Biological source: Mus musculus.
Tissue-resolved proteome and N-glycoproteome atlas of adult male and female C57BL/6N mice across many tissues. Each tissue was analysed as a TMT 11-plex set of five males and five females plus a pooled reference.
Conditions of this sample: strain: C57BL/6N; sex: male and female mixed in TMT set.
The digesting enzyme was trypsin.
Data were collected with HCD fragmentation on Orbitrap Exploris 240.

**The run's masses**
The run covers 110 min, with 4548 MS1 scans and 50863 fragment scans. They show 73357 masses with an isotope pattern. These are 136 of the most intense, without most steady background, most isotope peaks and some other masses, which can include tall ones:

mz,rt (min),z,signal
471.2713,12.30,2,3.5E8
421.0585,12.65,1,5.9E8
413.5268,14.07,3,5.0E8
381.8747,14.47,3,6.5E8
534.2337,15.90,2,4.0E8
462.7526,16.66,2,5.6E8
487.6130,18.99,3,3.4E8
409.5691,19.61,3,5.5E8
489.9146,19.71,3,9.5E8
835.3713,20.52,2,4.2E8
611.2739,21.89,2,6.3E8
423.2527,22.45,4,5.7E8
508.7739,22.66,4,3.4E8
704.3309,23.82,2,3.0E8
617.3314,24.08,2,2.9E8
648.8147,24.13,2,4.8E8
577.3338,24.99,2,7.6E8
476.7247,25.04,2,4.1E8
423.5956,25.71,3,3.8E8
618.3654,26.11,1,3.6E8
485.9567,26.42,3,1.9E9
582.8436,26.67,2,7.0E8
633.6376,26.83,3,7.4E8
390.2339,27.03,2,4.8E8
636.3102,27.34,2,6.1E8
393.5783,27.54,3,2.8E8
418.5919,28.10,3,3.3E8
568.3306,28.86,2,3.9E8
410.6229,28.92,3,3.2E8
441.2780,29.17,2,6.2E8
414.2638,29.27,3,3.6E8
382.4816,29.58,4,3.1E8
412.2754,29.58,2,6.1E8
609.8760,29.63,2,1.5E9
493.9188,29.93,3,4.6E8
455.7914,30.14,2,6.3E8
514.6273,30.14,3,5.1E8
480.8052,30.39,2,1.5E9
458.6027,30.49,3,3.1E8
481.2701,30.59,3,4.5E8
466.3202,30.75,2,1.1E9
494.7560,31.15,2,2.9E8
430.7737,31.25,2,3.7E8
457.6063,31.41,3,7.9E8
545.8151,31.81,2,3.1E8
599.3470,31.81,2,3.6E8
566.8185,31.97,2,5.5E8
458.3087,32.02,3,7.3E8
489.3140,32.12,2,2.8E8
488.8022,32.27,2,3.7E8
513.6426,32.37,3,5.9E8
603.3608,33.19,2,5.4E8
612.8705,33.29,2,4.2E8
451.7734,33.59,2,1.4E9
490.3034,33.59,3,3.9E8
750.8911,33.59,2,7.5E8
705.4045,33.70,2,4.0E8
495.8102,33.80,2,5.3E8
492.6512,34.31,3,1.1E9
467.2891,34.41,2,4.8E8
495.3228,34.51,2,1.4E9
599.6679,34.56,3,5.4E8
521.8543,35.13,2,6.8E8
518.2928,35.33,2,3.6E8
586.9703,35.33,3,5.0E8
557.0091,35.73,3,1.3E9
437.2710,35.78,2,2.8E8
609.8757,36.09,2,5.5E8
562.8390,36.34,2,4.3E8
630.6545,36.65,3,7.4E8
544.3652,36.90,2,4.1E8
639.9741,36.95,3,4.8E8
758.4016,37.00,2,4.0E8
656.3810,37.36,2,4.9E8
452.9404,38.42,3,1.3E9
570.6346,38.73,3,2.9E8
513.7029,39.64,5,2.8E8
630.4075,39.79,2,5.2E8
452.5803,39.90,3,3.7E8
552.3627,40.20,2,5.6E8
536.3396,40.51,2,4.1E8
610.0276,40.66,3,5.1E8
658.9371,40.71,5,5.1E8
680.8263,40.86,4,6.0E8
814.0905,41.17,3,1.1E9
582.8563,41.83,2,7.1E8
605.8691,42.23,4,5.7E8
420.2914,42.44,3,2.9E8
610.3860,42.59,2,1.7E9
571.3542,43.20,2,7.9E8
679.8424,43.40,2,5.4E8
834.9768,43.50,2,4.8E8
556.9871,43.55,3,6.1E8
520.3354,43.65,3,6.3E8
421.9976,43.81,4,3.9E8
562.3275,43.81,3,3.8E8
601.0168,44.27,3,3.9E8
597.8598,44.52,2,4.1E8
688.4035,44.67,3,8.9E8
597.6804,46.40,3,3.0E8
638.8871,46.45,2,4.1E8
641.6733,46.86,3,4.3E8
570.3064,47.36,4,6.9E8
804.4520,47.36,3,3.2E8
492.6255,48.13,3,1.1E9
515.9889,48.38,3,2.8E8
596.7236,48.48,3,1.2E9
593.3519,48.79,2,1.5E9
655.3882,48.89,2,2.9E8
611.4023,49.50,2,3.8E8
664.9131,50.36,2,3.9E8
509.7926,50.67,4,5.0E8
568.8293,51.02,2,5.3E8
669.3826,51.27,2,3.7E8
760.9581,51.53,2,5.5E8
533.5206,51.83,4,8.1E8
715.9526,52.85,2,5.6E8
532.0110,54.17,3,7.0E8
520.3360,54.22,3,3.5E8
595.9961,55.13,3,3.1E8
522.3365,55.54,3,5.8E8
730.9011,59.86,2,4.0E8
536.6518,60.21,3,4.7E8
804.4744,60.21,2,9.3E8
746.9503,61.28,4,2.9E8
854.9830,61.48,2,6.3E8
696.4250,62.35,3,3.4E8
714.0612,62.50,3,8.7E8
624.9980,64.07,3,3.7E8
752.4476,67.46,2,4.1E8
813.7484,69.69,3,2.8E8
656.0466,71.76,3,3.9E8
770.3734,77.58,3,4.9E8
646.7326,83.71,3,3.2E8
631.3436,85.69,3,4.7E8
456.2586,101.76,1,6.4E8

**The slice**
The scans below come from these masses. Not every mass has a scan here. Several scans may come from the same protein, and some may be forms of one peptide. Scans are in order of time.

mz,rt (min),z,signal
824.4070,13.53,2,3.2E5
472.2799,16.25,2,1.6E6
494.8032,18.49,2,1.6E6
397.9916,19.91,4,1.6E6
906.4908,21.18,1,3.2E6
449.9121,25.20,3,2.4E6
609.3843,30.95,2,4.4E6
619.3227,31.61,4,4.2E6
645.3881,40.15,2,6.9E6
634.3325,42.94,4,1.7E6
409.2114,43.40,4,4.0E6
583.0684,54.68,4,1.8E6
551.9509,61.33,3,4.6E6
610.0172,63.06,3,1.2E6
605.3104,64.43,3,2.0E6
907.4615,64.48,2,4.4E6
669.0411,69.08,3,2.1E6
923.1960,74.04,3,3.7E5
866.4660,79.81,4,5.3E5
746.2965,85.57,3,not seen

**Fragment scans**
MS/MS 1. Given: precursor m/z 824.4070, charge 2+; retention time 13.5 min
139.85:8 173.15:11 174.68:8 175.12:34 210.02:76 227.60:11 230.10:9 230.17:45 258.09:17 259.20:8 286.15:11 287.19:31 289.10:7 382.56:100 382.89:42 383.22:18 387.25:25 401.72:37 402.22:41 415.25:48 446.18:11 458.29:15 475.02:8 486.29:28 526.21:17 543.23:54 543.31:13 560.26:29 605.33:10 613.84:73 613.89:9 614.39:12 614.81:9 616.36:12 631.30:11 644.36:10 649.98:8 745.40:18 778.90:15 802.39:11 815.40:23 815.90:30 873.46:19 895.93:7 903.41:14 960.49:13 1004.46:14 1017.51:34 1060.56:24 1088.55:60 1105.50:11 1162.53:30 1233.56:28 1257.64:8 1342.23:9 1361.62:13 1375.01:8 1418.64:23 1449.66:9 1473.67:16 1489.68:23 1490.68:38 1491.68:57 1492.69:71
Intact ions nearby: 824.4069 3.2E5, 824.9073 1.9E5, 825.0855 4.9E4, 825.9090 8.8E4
Fragment ions: 175.12 -> y1+ | 560.26 -> y4+ | 631.30 -> y5+ | 903.41 -> y8+ | 1004.46 -> y9+ | 1105.50 -> y10+ | 1162.53 -> y11+ | 1233.56 -> y12+ | 1361.62 -> y13+ | 287.19 -> b1+ | 415.25 -> b2+ | 486.29 -> b3+ | 543.31 -> b4+ | 644.36 -> b5+ | 745.40 -> b6+ | 873.46 -> b7+ | 960.49 -> b8+ | 1017.51 -> b9+ | 1088.55 -> b10+ | 286.15 -> y2-NH3+ | 446.18 -> y3-NH3+ | 543.23 -> y4-NH3+ | 259.20 -> a1+ | 387.25 -> a2+ | 458.29 -> a3+ | 616.36 -> a5+ | 1060.56 -> a10+ | 815.40 -> parent-H2O++ | 815.90 -> parent-NH3++ | 230.10 -> internal PC(+57.02)-CO | 258.09 -> internal PC(+57.02) | 289.10 -> internal C(+57.02)Q | 230.17 -> tag ion
Matches:
#1 (+229.16)-GQAGTTQSGAPC(+57.02)QR	0.99
Protein: Coagulation factor XII (F12, Q80YC5)

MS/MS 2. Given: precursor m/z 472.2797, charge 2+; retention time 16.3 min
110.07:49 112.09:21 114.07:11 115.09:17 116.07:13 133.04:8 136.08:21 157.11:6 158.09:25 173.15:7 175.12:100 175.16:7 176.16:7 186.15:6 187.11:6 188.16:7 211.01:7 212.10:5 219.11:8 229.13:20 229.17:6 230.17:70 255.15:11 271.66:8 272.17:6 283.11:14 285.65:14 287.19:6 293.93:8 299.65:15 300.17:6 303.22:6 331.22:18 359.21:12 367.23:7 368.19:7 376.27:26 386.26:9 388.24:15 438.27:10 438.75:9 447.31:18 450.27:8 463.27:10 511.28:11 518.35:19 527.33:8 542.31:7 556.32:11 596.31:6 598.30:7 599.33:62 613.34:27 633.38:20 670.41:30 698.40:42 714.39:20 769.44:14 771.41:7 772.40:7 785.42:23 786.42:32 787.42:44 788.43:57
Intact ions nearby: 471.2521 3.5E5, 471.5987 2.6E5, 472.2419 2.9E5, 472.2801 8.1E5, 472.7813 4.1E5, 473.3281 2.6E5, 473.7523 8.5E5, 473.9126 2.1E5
Fragment ions: 175.12 -> y1+ | 556.32 -> y6+ | 613.34 -> y7+ | 331.22 -> b1+ | 388.24 -> b2+ | 542.31 -> b4+ | 599.33 -> b5+ | 698.40 -> b6+ | 769.44 -> b7+ | 157.11 -> y1-H2O+ | 158.09 -> y1-NH3+ | 229.13 -> y2-NH3+ | 596.31 -> y7-NH3+ | 303.22 -> a1+ | 670.41 -> a6+ | 463.27 -> parent-H2O++ | 212.10 -> internal GPG | 112.09 -> imm R-NH3 | 230.17 -> tag ion
Matches:
#1 (+229.16)-TGPGGVAR	0.99
Protein: Coagulation factor XII (F12, Q80YC5)

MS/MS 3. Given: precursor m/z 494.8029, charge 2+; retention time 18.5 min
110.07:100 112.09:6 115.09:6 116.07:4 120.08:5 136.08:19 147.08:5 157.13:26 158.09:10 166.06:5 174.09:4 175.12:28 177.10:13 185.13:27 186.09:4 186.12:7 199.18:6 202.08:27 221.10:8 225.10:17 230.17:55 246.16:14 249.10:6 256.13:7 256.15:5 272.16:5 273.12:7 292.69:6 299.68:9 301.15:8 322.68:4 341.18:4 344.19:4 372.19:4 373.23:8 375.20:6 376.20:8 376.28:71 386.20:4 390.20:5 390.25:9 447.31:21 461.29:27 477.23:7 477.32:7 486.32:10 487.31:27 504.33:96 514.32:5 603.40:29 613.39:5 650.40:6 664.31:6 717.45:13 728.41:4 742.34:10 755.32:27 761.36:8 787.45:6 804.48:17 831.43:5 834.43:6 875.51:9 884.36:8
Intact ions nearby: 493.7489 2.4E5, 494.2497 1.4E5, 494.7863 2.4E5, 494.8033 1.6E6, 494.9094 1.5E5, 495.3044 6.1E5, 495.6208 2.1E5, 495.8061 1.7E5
Fragment ions: 376.28 -> y1+ | 504.33 -> y2+ | 603.40 -> y3+ | 717.45 -> y4+ | 804.48 -> y5+ | 875.51 -> y6+ | 185.13 -> b2+ | 272.16 -> b3+ | 386.20 -> b4+ | 486.32 -> y2-H2O+ | 487.31 -> y2-NH3+ | 787.45 -> y5-NH3+ | 157.13 -> a2+ | 273.12 -> internal ASN | 301.15 -> internal SNV | 372.19 -> internal ASNV | 230.17 -> tag ion
Matches:
#1 IASNVQK(+229.16)	0.99
Protein: Myc box-dependent-interacting protein 1 (Bin1, O08539)

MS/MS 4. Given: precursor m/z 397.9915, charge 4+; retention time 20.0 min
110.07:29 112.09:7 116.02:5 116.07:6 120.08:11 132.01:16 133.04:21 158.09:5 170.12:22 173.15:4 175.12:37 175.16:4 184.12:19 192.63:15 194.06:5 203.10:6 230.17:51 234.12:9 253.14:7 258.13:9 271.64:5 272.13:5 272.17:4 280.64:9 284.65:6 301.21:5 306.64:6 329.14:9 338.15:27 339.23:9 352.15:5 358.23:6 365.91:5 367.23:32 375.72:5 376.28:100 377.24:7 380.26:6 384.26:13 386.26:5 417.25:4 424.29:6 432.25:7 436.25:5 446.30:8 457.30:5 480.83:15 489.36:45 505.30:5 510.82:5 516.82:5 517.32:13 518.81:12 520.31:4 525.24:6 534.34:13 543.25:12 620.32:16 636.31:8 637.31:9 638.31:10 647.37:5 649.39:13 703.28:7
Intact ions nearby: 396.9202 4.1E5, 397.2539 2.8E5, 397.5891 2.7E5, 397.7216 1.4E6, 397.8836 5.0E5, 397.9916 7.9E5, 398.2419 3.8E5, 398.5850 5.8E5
Fragment ions: 376.28 -> y1+ | 446.30 -> y4++ | 510.82 -> y5++ | 301.21 -> b1+ | 432.25 -> b2+ | 110.07 -> imm H | 230.17 -> tag ion
Matches:
#1 (+229.16)-AMHEASK(+229.16)K(+229.16)	0.99
Protein: Myc box-dependent-interacting protein 1 (Bin1, O08539)

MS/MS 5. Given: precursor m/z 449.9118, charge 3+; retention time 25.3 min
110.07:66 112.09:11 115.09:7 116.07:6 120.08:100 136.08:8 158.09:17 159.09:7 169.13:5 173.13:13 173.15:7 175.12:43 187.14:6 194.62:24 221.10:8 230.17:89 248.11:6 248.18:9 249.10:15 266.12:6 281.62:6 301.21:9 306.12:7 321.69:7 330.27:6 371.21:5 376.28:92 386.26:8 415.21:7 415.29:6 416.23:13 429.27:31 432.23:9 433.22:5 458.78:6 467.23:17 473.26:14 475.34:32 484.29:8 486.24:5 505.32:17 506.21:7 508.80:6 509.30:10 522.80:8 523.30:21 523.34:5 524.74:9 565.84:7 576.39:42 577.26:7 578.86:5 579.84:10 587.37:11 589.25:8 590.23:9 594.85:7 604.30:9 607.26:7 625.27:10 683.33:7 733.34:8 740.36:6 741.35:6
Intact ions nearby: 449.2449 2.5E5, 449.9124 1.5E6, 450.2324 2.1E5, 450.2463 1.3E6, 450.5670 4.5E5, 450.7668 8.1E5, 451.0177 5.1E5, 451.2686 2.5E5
Fragment ions: 376.28 -> y1+ | 475.34 -> y2+ | 576.39 -> y3+ | 266.12 -> b2+ | 625.27 -> b6+ | 248.11 -> b2-H2O+ | 249.10 -> b2-NH3+ | 306.12 -> b3-NH3+ | 506.21 -> b5-H2O+ | 607.26 -> b6-H2O+ | 110.07 -> imm H | 120.08 -> imm F | 230.17 -> tag ion
Matches:
#1 QHGSNTFTVK(+229.16)	0.99
Protein: Myc box-dependent-interacting protein 1 (Bin1, O08539)

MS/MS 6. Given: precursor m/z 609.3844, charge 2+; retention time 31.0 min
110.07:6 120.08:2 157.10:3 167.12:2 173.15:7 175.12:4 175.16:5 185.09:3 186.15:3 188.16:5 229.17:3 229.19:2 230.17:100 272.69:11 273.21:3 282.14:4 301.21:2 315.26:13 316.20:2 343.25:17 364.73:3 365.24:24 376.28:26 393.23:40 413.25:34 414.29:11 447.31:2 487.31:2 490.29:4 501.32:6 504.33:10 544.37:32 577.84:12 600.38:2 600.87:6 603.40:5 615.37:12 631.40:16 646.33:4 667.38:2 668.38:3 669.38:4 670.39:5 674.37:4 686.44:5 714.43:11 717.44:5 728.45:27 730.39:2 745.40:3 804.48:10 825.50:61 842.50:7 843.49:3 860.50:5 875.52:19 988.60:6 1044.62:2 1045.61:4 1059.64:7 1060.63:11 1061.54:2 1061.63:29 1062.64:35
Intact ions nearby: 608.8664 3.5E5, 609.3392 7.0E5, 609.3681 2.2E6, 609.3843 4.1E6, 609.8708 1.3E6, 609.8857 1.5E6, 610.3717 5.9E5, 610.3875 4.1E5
Compared with scan 3, this peptide measures about 229.16 Da heavier. The peaks in common include scan 3's y1+, y2+, y3+, y4+, y5+ and y6+. Shifted by that mass: that scan's b2+ to 414.29, b3+ to 501.32, b4+ to 615.37.
Fragment ions: 376.28 -> y1+ | 504.33 -> y2+ | 603.40 -> y3+ | 717.44 -> y4+ | 804.48 -> y5+ | 875.52 -> y6+ | 343.25 -> b1+ | 414.29 -> b2+ | 501.32 -> b3+ | 615.37 -> b4+ | 714.43 -> b5+ | 842.50 -> b6+ | 487.31 -> y2-NH3+ | 315.26 -> a1+ | 686.44 -> a5+ | 600.38 -> parent-H2O++ | 600.87 -> parent-NH3++ | 230.17 -> tag ion
Matches:
#1 (+229.16)-IASNVQK(+229.16)	0.99
Protein: Myc box-dependent-interacting protein 1 (Bin1, O08539)

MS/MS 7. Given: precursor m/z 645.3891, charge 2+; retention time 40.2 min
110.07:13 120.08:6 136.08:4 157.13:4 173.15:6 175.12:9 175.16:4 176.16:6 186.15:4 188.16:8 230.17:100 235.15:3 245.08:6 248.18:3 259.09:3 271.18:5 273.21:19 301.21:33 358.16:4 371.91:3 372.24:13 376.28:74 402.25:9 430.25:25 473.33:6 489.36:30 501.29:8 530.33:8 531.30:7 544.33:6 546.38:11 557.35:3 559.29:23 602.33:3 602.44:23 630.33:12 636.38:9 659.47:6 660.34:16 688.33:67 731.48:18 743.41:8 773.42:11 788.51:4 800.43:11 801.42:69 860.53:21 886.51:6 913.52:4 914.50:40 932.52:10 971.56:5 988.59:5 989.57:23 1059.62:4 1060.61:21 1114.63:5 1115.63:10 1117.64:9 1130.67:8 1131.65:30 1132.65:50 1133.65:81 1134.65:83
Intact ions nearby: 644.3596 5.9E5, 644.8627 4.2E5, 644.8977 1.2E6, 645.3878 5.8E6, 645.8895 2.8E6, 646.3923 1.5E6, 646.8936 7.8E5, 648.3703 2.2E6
Fragment ions: 376.28 -> y1+ | 489.36 -> y2+ | 602.44 -> y3+ | 731.48 -> y4+ | 860.53 -> y5+ | 989.57 -> y6+ | 301.21 -> b1+ | 430.25 -> b2+ | 559.29 -> b3+ | 688.33 -> b4+ | 801.42 -> b5+ | 914.50 -> b6+ | 971.56 -> y6-H2O+ | 273.21 -> a1+ | 402.25 -> a2+ | 531.30 -> a3+ | 660.34 -> a4+ | 773.42 -> a5+ | 886.51 -> a6+ | 636.38 -> parent-H2O++ | 259.09 -> internal EE | 230.17 -> tag ion
Matches:
#1 (+229.16)-AEEELIK(+229.16)	0.99
Protein: Myc box-dependent-interacting protein 1 (Bin1, O08539) (or a close relative)

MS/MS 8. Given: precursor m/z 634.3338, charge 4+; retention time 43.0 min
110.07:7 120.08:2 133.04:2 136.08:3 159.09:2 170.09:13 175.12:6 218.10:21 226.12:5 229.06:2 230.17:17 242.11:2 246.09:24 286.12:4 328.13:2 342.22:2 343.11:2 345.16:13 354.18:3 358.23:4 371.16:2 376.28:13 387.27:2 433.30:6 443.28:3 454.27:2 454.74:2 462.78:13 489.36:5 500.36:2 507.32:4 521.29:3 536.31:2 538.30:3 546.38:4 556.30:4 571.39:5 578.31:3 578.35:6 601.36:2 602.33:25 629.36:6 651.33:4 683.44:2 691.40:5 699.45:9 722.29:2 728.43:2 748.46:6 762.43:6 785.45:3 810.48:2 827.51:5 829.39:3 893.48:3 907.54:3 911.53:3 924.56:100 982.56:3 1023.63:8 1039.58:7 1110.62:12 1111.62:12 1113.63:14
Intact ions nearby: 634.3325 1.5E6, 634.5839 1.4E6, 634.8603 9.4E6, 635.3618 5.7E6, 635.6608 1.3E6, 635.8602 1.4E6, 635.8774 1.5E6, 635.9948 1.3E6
Fragment ions: 376.28 -> y1+ | 489.36 -> y2+ | 454.74 -> b6++ | 829.39 -> b13-H2O++ | 110.07 -> imm H | 136.08 -> imm Y | 230.17 -> tag ion
Matches:
#1 (+229.16)-VQAQHDYTATDTDELQLK(+229.16)	0.60
Protein: Myc box-dependent-interacting protein 1 (Bin1, O08539), if the peptide is right

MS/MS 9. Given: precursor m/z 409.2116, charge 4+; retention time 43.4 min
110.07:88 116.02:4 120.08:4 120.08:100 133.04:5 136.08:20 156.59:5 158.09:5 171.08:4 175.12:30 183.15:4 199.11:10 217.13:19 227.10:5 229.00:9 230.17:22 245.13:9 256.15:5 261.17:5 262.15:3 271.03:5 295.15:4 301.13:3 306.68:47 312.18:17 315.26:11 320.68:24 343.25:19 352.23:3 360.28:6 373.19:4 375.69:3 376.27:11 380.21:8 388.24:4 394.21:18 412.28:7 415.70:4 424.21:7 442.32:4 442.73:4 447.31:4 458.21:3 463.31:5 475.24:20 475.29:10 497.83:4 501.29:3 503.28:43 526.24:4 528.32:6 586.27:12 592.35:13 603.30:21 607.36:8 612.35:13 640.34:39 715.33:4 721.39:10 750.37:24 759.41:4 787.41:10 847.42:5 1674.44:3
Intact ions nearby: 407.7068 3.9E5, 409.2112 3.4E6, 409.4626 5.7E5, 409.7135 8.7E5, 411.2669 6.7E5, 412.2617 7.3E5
Fragment ions: 175.12 -> y1+ | 312.18 -> y2+ | 156.59 -> y2++ | 475.24 -> y3+ | 603.30 -> y4+ | 750.37 -> y5+ | 375.69 -> y5++ | 847.42 -> y6+ | 424.21 -> y6++ | 343.25 -> b1+ | 503.28 -> b2+ | 640.34 -> b3+ | 320.68 -> b3++ | 787.41 -> b4+ | 394.21 -> b4++ | 442.73 -> b5++ | 158.09 -> y1-NH3+ | 295.15 -> y2-NH3+ | 458.21 -> y3-NH3+ | 586.27 -> y4-NH3+ | 415.70 -> y6-NH3++ | 315.26 -> a1+ | 475.29 -> a2+ | 612.35 -> a3+ | 759.41 -> a4+ | 217.13 -> internal FP-CO | 245.13 -> internal FP | 301.13 -> internal YH | 373.19 -> internal PFQ | 110.07 -> imm H | 120.08 -> imm F | 133.04 -> imm C(cam) | 136.08 -> imm Y | 230.17 -> tag ion
Matches:
#1 (+229.16)-LC(+57.02)HFPFQYHR	0.99
Protein: Coagulation factor XII (F12, Q80YC5)

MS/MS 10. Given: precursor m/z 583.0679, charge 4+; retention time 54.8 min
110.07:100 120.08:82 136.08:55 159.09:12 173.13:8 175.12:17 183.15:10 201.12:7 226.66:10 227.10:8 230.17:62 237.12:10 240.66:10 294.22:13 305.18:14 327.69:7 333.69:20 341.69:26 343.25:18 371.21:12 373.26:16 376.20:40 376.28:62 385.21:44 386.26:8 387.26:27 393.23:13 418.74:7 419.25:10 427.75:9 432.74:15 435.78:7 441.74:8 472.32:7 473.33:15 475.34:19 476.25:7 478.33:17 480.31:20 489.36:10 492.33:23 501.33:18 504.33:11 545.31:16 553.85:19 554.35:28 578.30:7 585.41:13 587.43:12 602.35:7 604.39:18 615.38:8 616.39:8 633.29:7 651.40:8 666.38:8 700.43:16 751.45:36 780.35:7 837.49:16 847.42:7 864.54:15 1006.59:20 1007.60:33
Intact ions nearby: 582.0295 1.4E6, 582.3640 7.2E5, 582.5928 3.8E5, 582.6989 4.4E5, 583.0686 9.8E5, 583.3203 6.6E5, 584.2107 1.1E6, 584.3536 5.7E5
Fragment ions: 175.12 -> y1+ | 472.32 -> y4+ | 585.41 -> y5+ | 700.43 -> y6+ | 837.49 -> y7+ | 419.25 -> y7++ | 343.25 -> b1+ | 480.31 -> b2+ | 240.66 -> b2++ | 305.18 -> b3++ | 666.38 -> b4+ | 333.69 -> b4++ | 110.07 -> imm H | 120.08 -> imm F | 136.08 -> imm Y | 230.17 -> tag ion
Matches:
#1 (+229.16)-LHEGFSSITYQHDLALLR	0.99
Protein: Coagulation factor XII (F12, Q80YC5)

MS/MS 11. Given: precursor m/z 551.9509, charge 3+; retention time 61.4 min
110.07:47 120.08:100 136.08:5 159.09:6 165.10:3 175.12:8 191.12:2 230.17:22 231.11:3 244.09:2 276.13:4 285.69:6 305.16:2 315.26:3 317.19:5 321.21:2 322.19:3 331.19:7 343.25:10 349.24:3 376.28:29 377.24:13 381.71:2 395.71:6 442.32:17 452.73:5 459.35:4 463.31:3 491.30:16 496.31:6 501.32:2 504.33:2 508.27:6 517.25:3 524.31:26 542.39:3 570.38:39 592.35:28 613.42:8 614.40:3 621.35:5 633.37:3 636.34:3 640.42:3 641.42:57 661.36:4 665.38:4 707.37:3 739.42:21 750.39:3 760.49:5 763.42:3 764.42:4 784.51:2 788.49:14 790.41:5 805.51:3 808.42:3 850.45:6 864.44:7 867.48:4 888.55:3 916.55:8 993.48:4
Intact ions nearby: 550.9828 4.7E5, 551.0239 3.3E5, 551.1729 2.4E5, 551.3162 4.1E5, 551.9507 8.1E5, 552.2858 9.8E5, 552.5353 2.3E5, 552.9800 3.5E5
Fragment ions: 175.12 -> y1+ | 322.19 -> y2+ | 508.27 -> y3+ | 621.35 -> y4+ | 750.39 -> y5+ | 864.44 -> y6+ | 993.48 -> y7+ | 377.24 -> b1+ | 524.31 -> b2+ | 661.36 -> b3+ | 331.19 -> b3++ | 790.41 -> b4+ | 395.71 -> b4++ | 452.73 -> b5++ | 517.25 -> b6++ | 305.16 -> y2-NH3+ | 349.24 -> a1+ | 496.31 -> a2+ | 633.37 -> a3+ | 244.09 -> internal EN | 110.07 -> imm H | 120.08 -> imm F | 159.09 -> imm W | 230.17 -> tag ion
Matches:
#1 (+229.16)-FFHENELWFR	0.99
Protein: Coagulation factor XII (F12, Q80YC5)
Apparently also in the isolation window: (+229.16)-LVQAFQFTDK(+229.16) [z=3] - 376.28 -> y1+ | 442.32 -> b2+ | 491.30 -> y2+ | 570.38 -> b3+ | 592.35 -> y3+ | 641.42 -> b4+ | 739.42 -> y4+ | 788.49 -> b5+ | 867.48 -> y5+ | 916.55 -> b6+

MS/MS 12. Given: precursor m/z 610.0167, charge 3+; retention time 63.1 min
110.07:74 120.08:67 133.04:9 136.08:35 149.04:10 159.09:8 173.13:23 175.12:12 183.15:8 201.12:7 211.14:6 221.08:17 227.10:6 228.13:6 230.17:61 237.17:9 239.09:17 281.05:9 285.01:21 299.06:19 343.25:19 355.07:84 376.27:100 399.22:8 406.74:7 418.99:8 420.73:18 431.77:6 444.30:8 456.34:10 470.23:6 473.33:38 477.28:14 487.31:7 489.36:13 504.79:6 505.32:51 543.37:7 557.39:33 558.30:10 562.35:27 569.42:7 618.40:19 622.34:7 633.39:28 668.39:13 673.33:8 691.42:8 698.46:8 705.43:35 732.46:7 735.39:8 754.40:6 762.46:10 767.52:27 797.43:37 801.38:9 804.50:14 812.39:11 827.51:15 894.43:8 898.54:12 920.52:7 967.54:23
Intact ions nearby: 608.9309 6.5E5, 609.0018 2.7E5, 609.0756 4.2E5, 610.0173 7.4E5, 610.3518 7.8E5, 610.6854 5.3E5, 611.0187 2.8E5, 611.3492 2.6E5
Fragment ions: 376.27 -> y1+ | 505.32 -> y2+ | 618.40 -> y3+ | 705.43 -> y4+ | 804.50 -> y5+ | 228.13 -> b2+ | 470.23 -> b4+ | 812.39 -> b7+ | 487.31 -> y2-H2O+ | 894.43 -> b8-NH3+ | 230.17 -> tag ion
Matches:
#1 LNQNLNDVLVSLEK(+229.16)	0.99
Protein: Myc box-dependent-interacting protein 1 (Bin1, O08539)

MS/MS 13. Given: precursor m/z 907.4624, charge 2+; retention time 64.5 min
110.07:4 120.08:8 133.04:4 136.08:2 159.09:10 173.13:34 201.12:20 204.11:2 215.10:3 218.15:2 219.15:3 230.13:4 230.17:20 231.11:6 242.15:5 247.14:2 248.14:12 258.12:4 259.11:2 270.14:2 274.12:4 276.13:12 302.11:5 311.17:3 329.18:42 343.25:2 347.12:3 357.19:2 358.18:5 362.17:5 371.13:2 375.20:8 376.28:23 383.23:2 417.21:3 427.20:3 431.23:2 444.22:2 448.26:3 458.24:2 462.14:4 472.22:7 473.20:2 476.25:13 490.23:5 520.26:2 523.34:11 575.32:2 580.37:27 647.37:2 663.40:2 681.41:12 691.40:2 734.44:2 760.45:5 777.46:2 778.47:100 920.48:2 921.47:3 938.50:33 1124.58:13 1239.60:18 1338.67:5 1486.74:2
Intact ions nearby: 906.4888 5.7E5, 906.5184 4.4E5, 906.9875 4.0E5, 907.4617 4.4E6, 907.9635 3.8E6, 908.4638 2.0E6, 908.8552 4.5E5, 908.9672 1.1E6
Fragment ions: 376.28 -> y1+ | 523.34 -> y2+ | 580.37 -> y3+ | 681.41 -> y4+ | 778.47 -> y5+ | 938.50 -> y6+ | 1124.58 -> y7+ | 1239.60 -> y8+ | 1338.67 -> y9+ | 201.12 -> b2+ | 329.18 -> b3+ | 476.25 -> b4+ | 575.32 -> b5+ | 663.40 -> y4-H2O+ | 760.45 -> y5-H2O+ | 920.48 -> y6-H2O+ | 921.47 -> y6-NH3+ | 311.17 -> b3-H2O+ | 458.24 -> b4-H2O+ | 173.13 -> a2+ | 448.26 -> a4+ | 215.10 -> internal VD | 219.15 -> internal FV-CO | 242.15 -> internal IQ | 247.14 -> internal FV | 248.14 -> internal QF-CO | 274.12 -> internal DW-CO | 276.13 -> internal QF | 302.11 -> internal DW | 347.12 -> internal WC(+57.02) | 362.17 -> internal FVD | 375.20 -> internal QFV | 462.14 -> internal DWC(+57.02) | 490.23 -> internal QFVD | 120.08 -> imm F | 133.04 -> imm C(cam) | 159.09 -> imm W | 230.17 -> tag ion
Matches:
#1 SIQFVDWC(+57.02)PTGFK(+229.16)	0.99
Protein: Tubulin alpha-1B chain (Tuba1b, P05213) (or a close relative)

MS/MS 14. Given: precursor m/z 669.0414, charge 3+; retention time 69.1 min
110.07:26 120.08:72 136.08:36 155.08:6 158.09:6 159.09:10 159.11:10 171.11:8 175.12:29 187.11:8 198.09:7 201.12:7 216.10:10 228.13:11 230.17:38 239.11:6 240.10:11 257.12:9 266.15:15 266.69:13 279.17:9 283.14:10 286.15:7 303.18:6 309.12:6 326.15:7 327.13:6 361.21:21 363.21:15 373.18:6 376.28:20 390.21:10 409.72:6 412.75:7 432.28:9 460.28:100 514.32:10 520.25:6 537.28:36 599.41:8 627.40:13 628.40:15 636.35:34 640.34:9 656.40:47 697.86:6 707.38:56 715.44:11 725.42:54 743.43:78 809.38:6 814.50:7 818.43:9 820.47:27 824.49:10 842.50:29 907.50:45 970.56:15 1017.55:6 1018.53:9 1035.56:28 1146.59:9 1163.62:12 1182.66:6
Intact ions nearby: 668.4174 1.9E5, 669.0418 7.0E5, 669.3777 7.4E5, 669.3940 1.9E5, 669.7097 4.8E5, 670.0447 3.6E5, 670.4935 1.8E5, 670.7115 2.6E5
Fragment ions: 175.12 -> y1+ | 303.18 -> y2+ | 390.21 -> y3+ | 537.28 -> y4+ | 636.35 -> y5+ | 707.38 -> y6+ | 820.47 -> y7+ | 907.50 -> y8+ | 1035.56 -> y9+ | 1163.62 -> y10+ | 361.21 -> b1+ | 460.28 -> b2+ | 656.40 -> b4+ | 743.43 -> b5+ | 842.50 -> b6+ | 970.56 -> b7+ | 158.09 -> y1-NH3+ | 286.15 -> y2-NH3+ | 373.18 -> y3-NH3+ | 520.25 -> y4-NH3+ | 1017.55 -> y9-H2O+ | 1018.53 -> y9-NH3+ | 1146.59 -> y10-NH3+ | 725.42 -> b5-H2O+ | 824.49 -> b6-H2O+ | 432.28 -> a2+ | 628.40 -> a4+ | 715.44 -> a5+ | 814.50 -> a6+ | 159.11 -> internal VS-CO | 171.11 -> internal AV | 187.11 -> internal VS | 198.09 -> internal QS-H2O | 201.12 -> internal SL | 216.10 -> internal QS | 228.13 -> internal VQ | 257.12 -> internal QQ | 120.08 -> imm F | 230.17 -> tag ion
Matches:
#1 (+229.16)-MVPVSVQQSLAVFSQR	0.99
Protein: Programmed cell death 6-interacting protein (Pdcd6ip, Q9WU78)

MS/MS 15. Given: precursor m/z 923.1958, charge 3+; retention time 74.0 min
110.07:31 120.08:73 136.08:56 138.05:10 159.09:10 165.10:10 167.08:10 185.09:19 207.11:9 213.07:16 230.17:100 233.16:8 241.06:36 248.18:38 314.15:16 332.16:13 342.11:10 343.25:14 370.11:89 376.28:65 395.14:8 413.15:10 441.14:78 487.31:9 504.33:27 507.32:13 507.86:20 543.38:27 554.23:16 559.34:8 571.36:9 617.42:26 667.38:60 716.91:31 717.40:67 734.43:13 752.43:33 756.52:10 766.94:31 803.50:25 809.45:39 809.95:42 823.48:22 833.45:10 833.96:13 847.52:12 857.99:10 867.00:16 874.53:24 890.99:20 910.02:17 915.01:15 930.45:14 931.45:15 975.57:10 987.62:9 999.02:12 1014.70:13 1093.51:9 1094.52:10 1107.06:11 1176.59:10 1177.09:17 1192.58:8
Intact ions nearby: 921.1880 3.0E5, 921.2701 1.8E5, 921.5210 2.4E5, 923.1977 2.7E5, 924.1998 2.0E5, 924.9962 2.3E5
Fragment ions: 376.28 -> y1+ | 504.33 -> y2+ | 617.42 -> y3+ | 803.50 -> y4+ | 874.53 -> y5+ | 987.62 -> y6+ | 559.34 -> b6++ | 667.38 -> b8++ | 716.91 -> b9++ | 752.43 -> b10++ | 809.45 -> b11++ | 890.99 -> b12++ | 487.31 -> y2-NH3+ | 136.08 -> imm Y | 159.09 -> imm W | 230.17 -> tag ion | 809.95 -> b11++ iso1
Matches:
#1 (+229.16)-NK(+229.16)PGVYTDVANYLAWIQK(+229.16)	0.99
Protein: Coagulation factor XII (F12, Q80YC5)

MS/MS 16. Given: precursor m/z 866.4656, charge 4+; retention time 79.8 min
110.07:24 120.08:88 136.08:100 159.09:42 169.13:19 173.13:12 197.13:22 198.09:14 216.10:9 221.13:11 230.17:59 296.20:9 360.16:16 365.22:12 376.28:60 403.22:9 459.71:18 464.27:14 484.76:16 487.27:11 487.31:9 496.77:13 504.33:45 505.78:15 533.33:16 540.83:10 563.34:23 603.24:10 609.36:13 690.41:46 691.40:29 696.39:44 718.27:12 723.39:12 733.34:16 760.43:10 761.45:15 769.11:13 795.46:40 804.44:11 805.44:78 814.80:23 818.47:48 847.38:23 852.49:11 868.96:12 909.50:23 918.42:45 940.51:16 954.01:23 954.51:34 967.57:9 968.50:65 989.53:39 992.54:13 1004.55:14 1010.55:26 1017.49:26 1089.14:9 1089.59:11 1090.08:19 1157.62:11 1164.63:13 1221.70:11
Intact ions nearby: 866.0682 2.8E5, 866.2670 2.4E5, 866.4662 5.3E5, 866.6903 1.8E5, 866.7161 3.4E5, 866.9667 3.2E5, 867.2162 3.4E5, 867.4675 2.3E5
Fragment ions: 376.28 -> y1+ | 723.39 -> y4+ | 540.83 -> y5++ | 609.36 -> y6++ | 804.44 -> y9++ | 868.96 -> y10++ | 954.01 -> y12++ | 989.53 -> y13++ | 1089.59 -> y15++ | 533.33 -> b3+ | 696.39 -> b4+ | 795.46 -> b5+ | 909.50 -> b6+ | 1010.55 -> b7+ | 1157.62 -> b8+ | 992.54 -> b7-H2O+ | 110.07 -> imm H | 120.08 -> imm F | 136.08 -> imm Y | 230.17 -> tag ion | 954.51 -> y12++ iso1 | 1090.08 -> y15++ iso1
Matches:
#1 (+229.16)-VGFYVNTFQSIAGLEENFHK(+229.16)EMSK(+229.16)	0.99
Protein: Myc box-dependent-interacting protein 1 (Bin1, O08539)

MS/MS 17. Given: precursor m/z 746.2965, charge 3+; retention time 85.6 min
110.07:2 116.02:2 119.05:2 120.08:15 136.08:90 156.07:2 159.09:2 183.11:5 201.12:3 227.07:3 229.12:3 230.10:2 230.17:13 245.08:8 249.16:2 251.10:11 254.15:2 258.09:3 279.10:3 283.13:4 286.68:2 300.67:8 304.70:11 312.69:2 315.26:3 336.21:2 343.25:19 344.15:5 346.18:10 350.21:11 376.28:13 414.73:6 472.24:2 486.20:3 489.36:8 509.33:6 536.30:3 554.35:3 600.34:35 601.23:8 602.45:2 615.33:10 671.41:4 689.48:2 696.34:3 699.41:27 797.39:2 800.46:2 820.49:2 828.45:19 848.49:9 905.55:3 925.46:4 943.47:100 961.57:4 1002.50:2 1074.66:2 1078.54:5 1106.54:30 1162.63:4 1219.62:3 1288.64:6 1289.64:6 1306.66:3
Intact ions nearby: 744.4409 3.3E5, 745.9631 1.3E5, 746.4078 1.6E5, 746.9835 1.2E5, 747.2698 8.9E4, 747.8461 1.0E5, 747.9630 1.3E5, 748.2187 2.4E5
Fragment ions: no assignments
Matches: unknown

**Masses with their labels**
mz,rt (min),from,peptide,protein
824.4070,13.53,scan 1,(+229.16)-GQAGTTQSGAPC(+57.02)QR,F12
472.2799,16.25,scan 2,(+229.16)-TGPGGVAR,F12
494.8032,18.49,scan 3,IASNVQK(+229.16),Bin1
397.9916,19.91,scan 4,(+229.16)-AMHEASK(+229.16)K(+229.16),Bin1
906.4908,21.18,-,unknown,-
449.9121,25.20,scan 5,QHGSNTFTVK(+229.16),Bin1
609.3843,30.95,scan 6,(+229.16)-IASNVQK(+229.16),Bin1
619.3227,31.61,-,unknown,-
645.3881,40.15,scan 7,(+229.16)-AEEELIK(+229.16),Bin1 (or a close relative)
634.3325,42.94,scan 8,(+229.16)-VQAQHDYTATDTDELQLK(+229.16) (uncertain),"Bin1, if the peptide is right"
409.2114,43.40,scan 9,(+229.16)-LC(+57.02)HFPFQYHR,F12
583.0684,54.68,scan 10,(+229.16)-LHEGFSSITYQHDLALLR,F12
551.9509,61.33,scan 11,(+229.16)-FFHENELWFR,F12
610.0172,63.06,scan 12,LNQNLNDVLVSLEK(+229.16),Bin1
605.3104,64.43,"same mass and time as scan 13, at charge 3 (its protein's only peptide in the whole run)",SIQFVDWC(+57.02)PTGFK(+229.16),Tuba1b (or a close relative) (rests on one peptide)
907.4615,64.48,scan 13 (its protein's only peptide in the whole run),SIQFVDWC(+57.02)PTGFK(+229.16),Tuba1b (or a close relative) (rests on one peptide)
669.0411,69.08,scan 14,(+229.16)-MVPVSVQQSLAVFSQR,Pdcd6ip
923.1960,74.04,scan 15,(+229.16)-NK(+229.16)PGVYTDVANYLAWIQK(+229.16),F12
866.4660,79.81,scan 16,(+229.16)-VGFYVNTFQSIAGLEENFHK(+229.16)EMSK(+229.16),Bin1
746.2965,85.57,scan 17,unknown,-

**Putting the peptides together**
- Scans 1, 2, 9, 10, 11 and 15: 6 peptides of Coagulation factor XII (F12, Q80YC5). These scans cover residues 46-55, 143-160, 227-240, 431-448 and 576-593 of its 597 residues.
- Scans 3, 4, 5, 6, 7, 12 and 16: 6 peptides of Myc box-dependent-interacting protein 1 (Bin1, O08539). These scans cover residues 14-20, 74-81, 205-211 and 235-282 of its 588 residues. 1 of the peptides could also come from a close relative. Scan 8 may belong here too.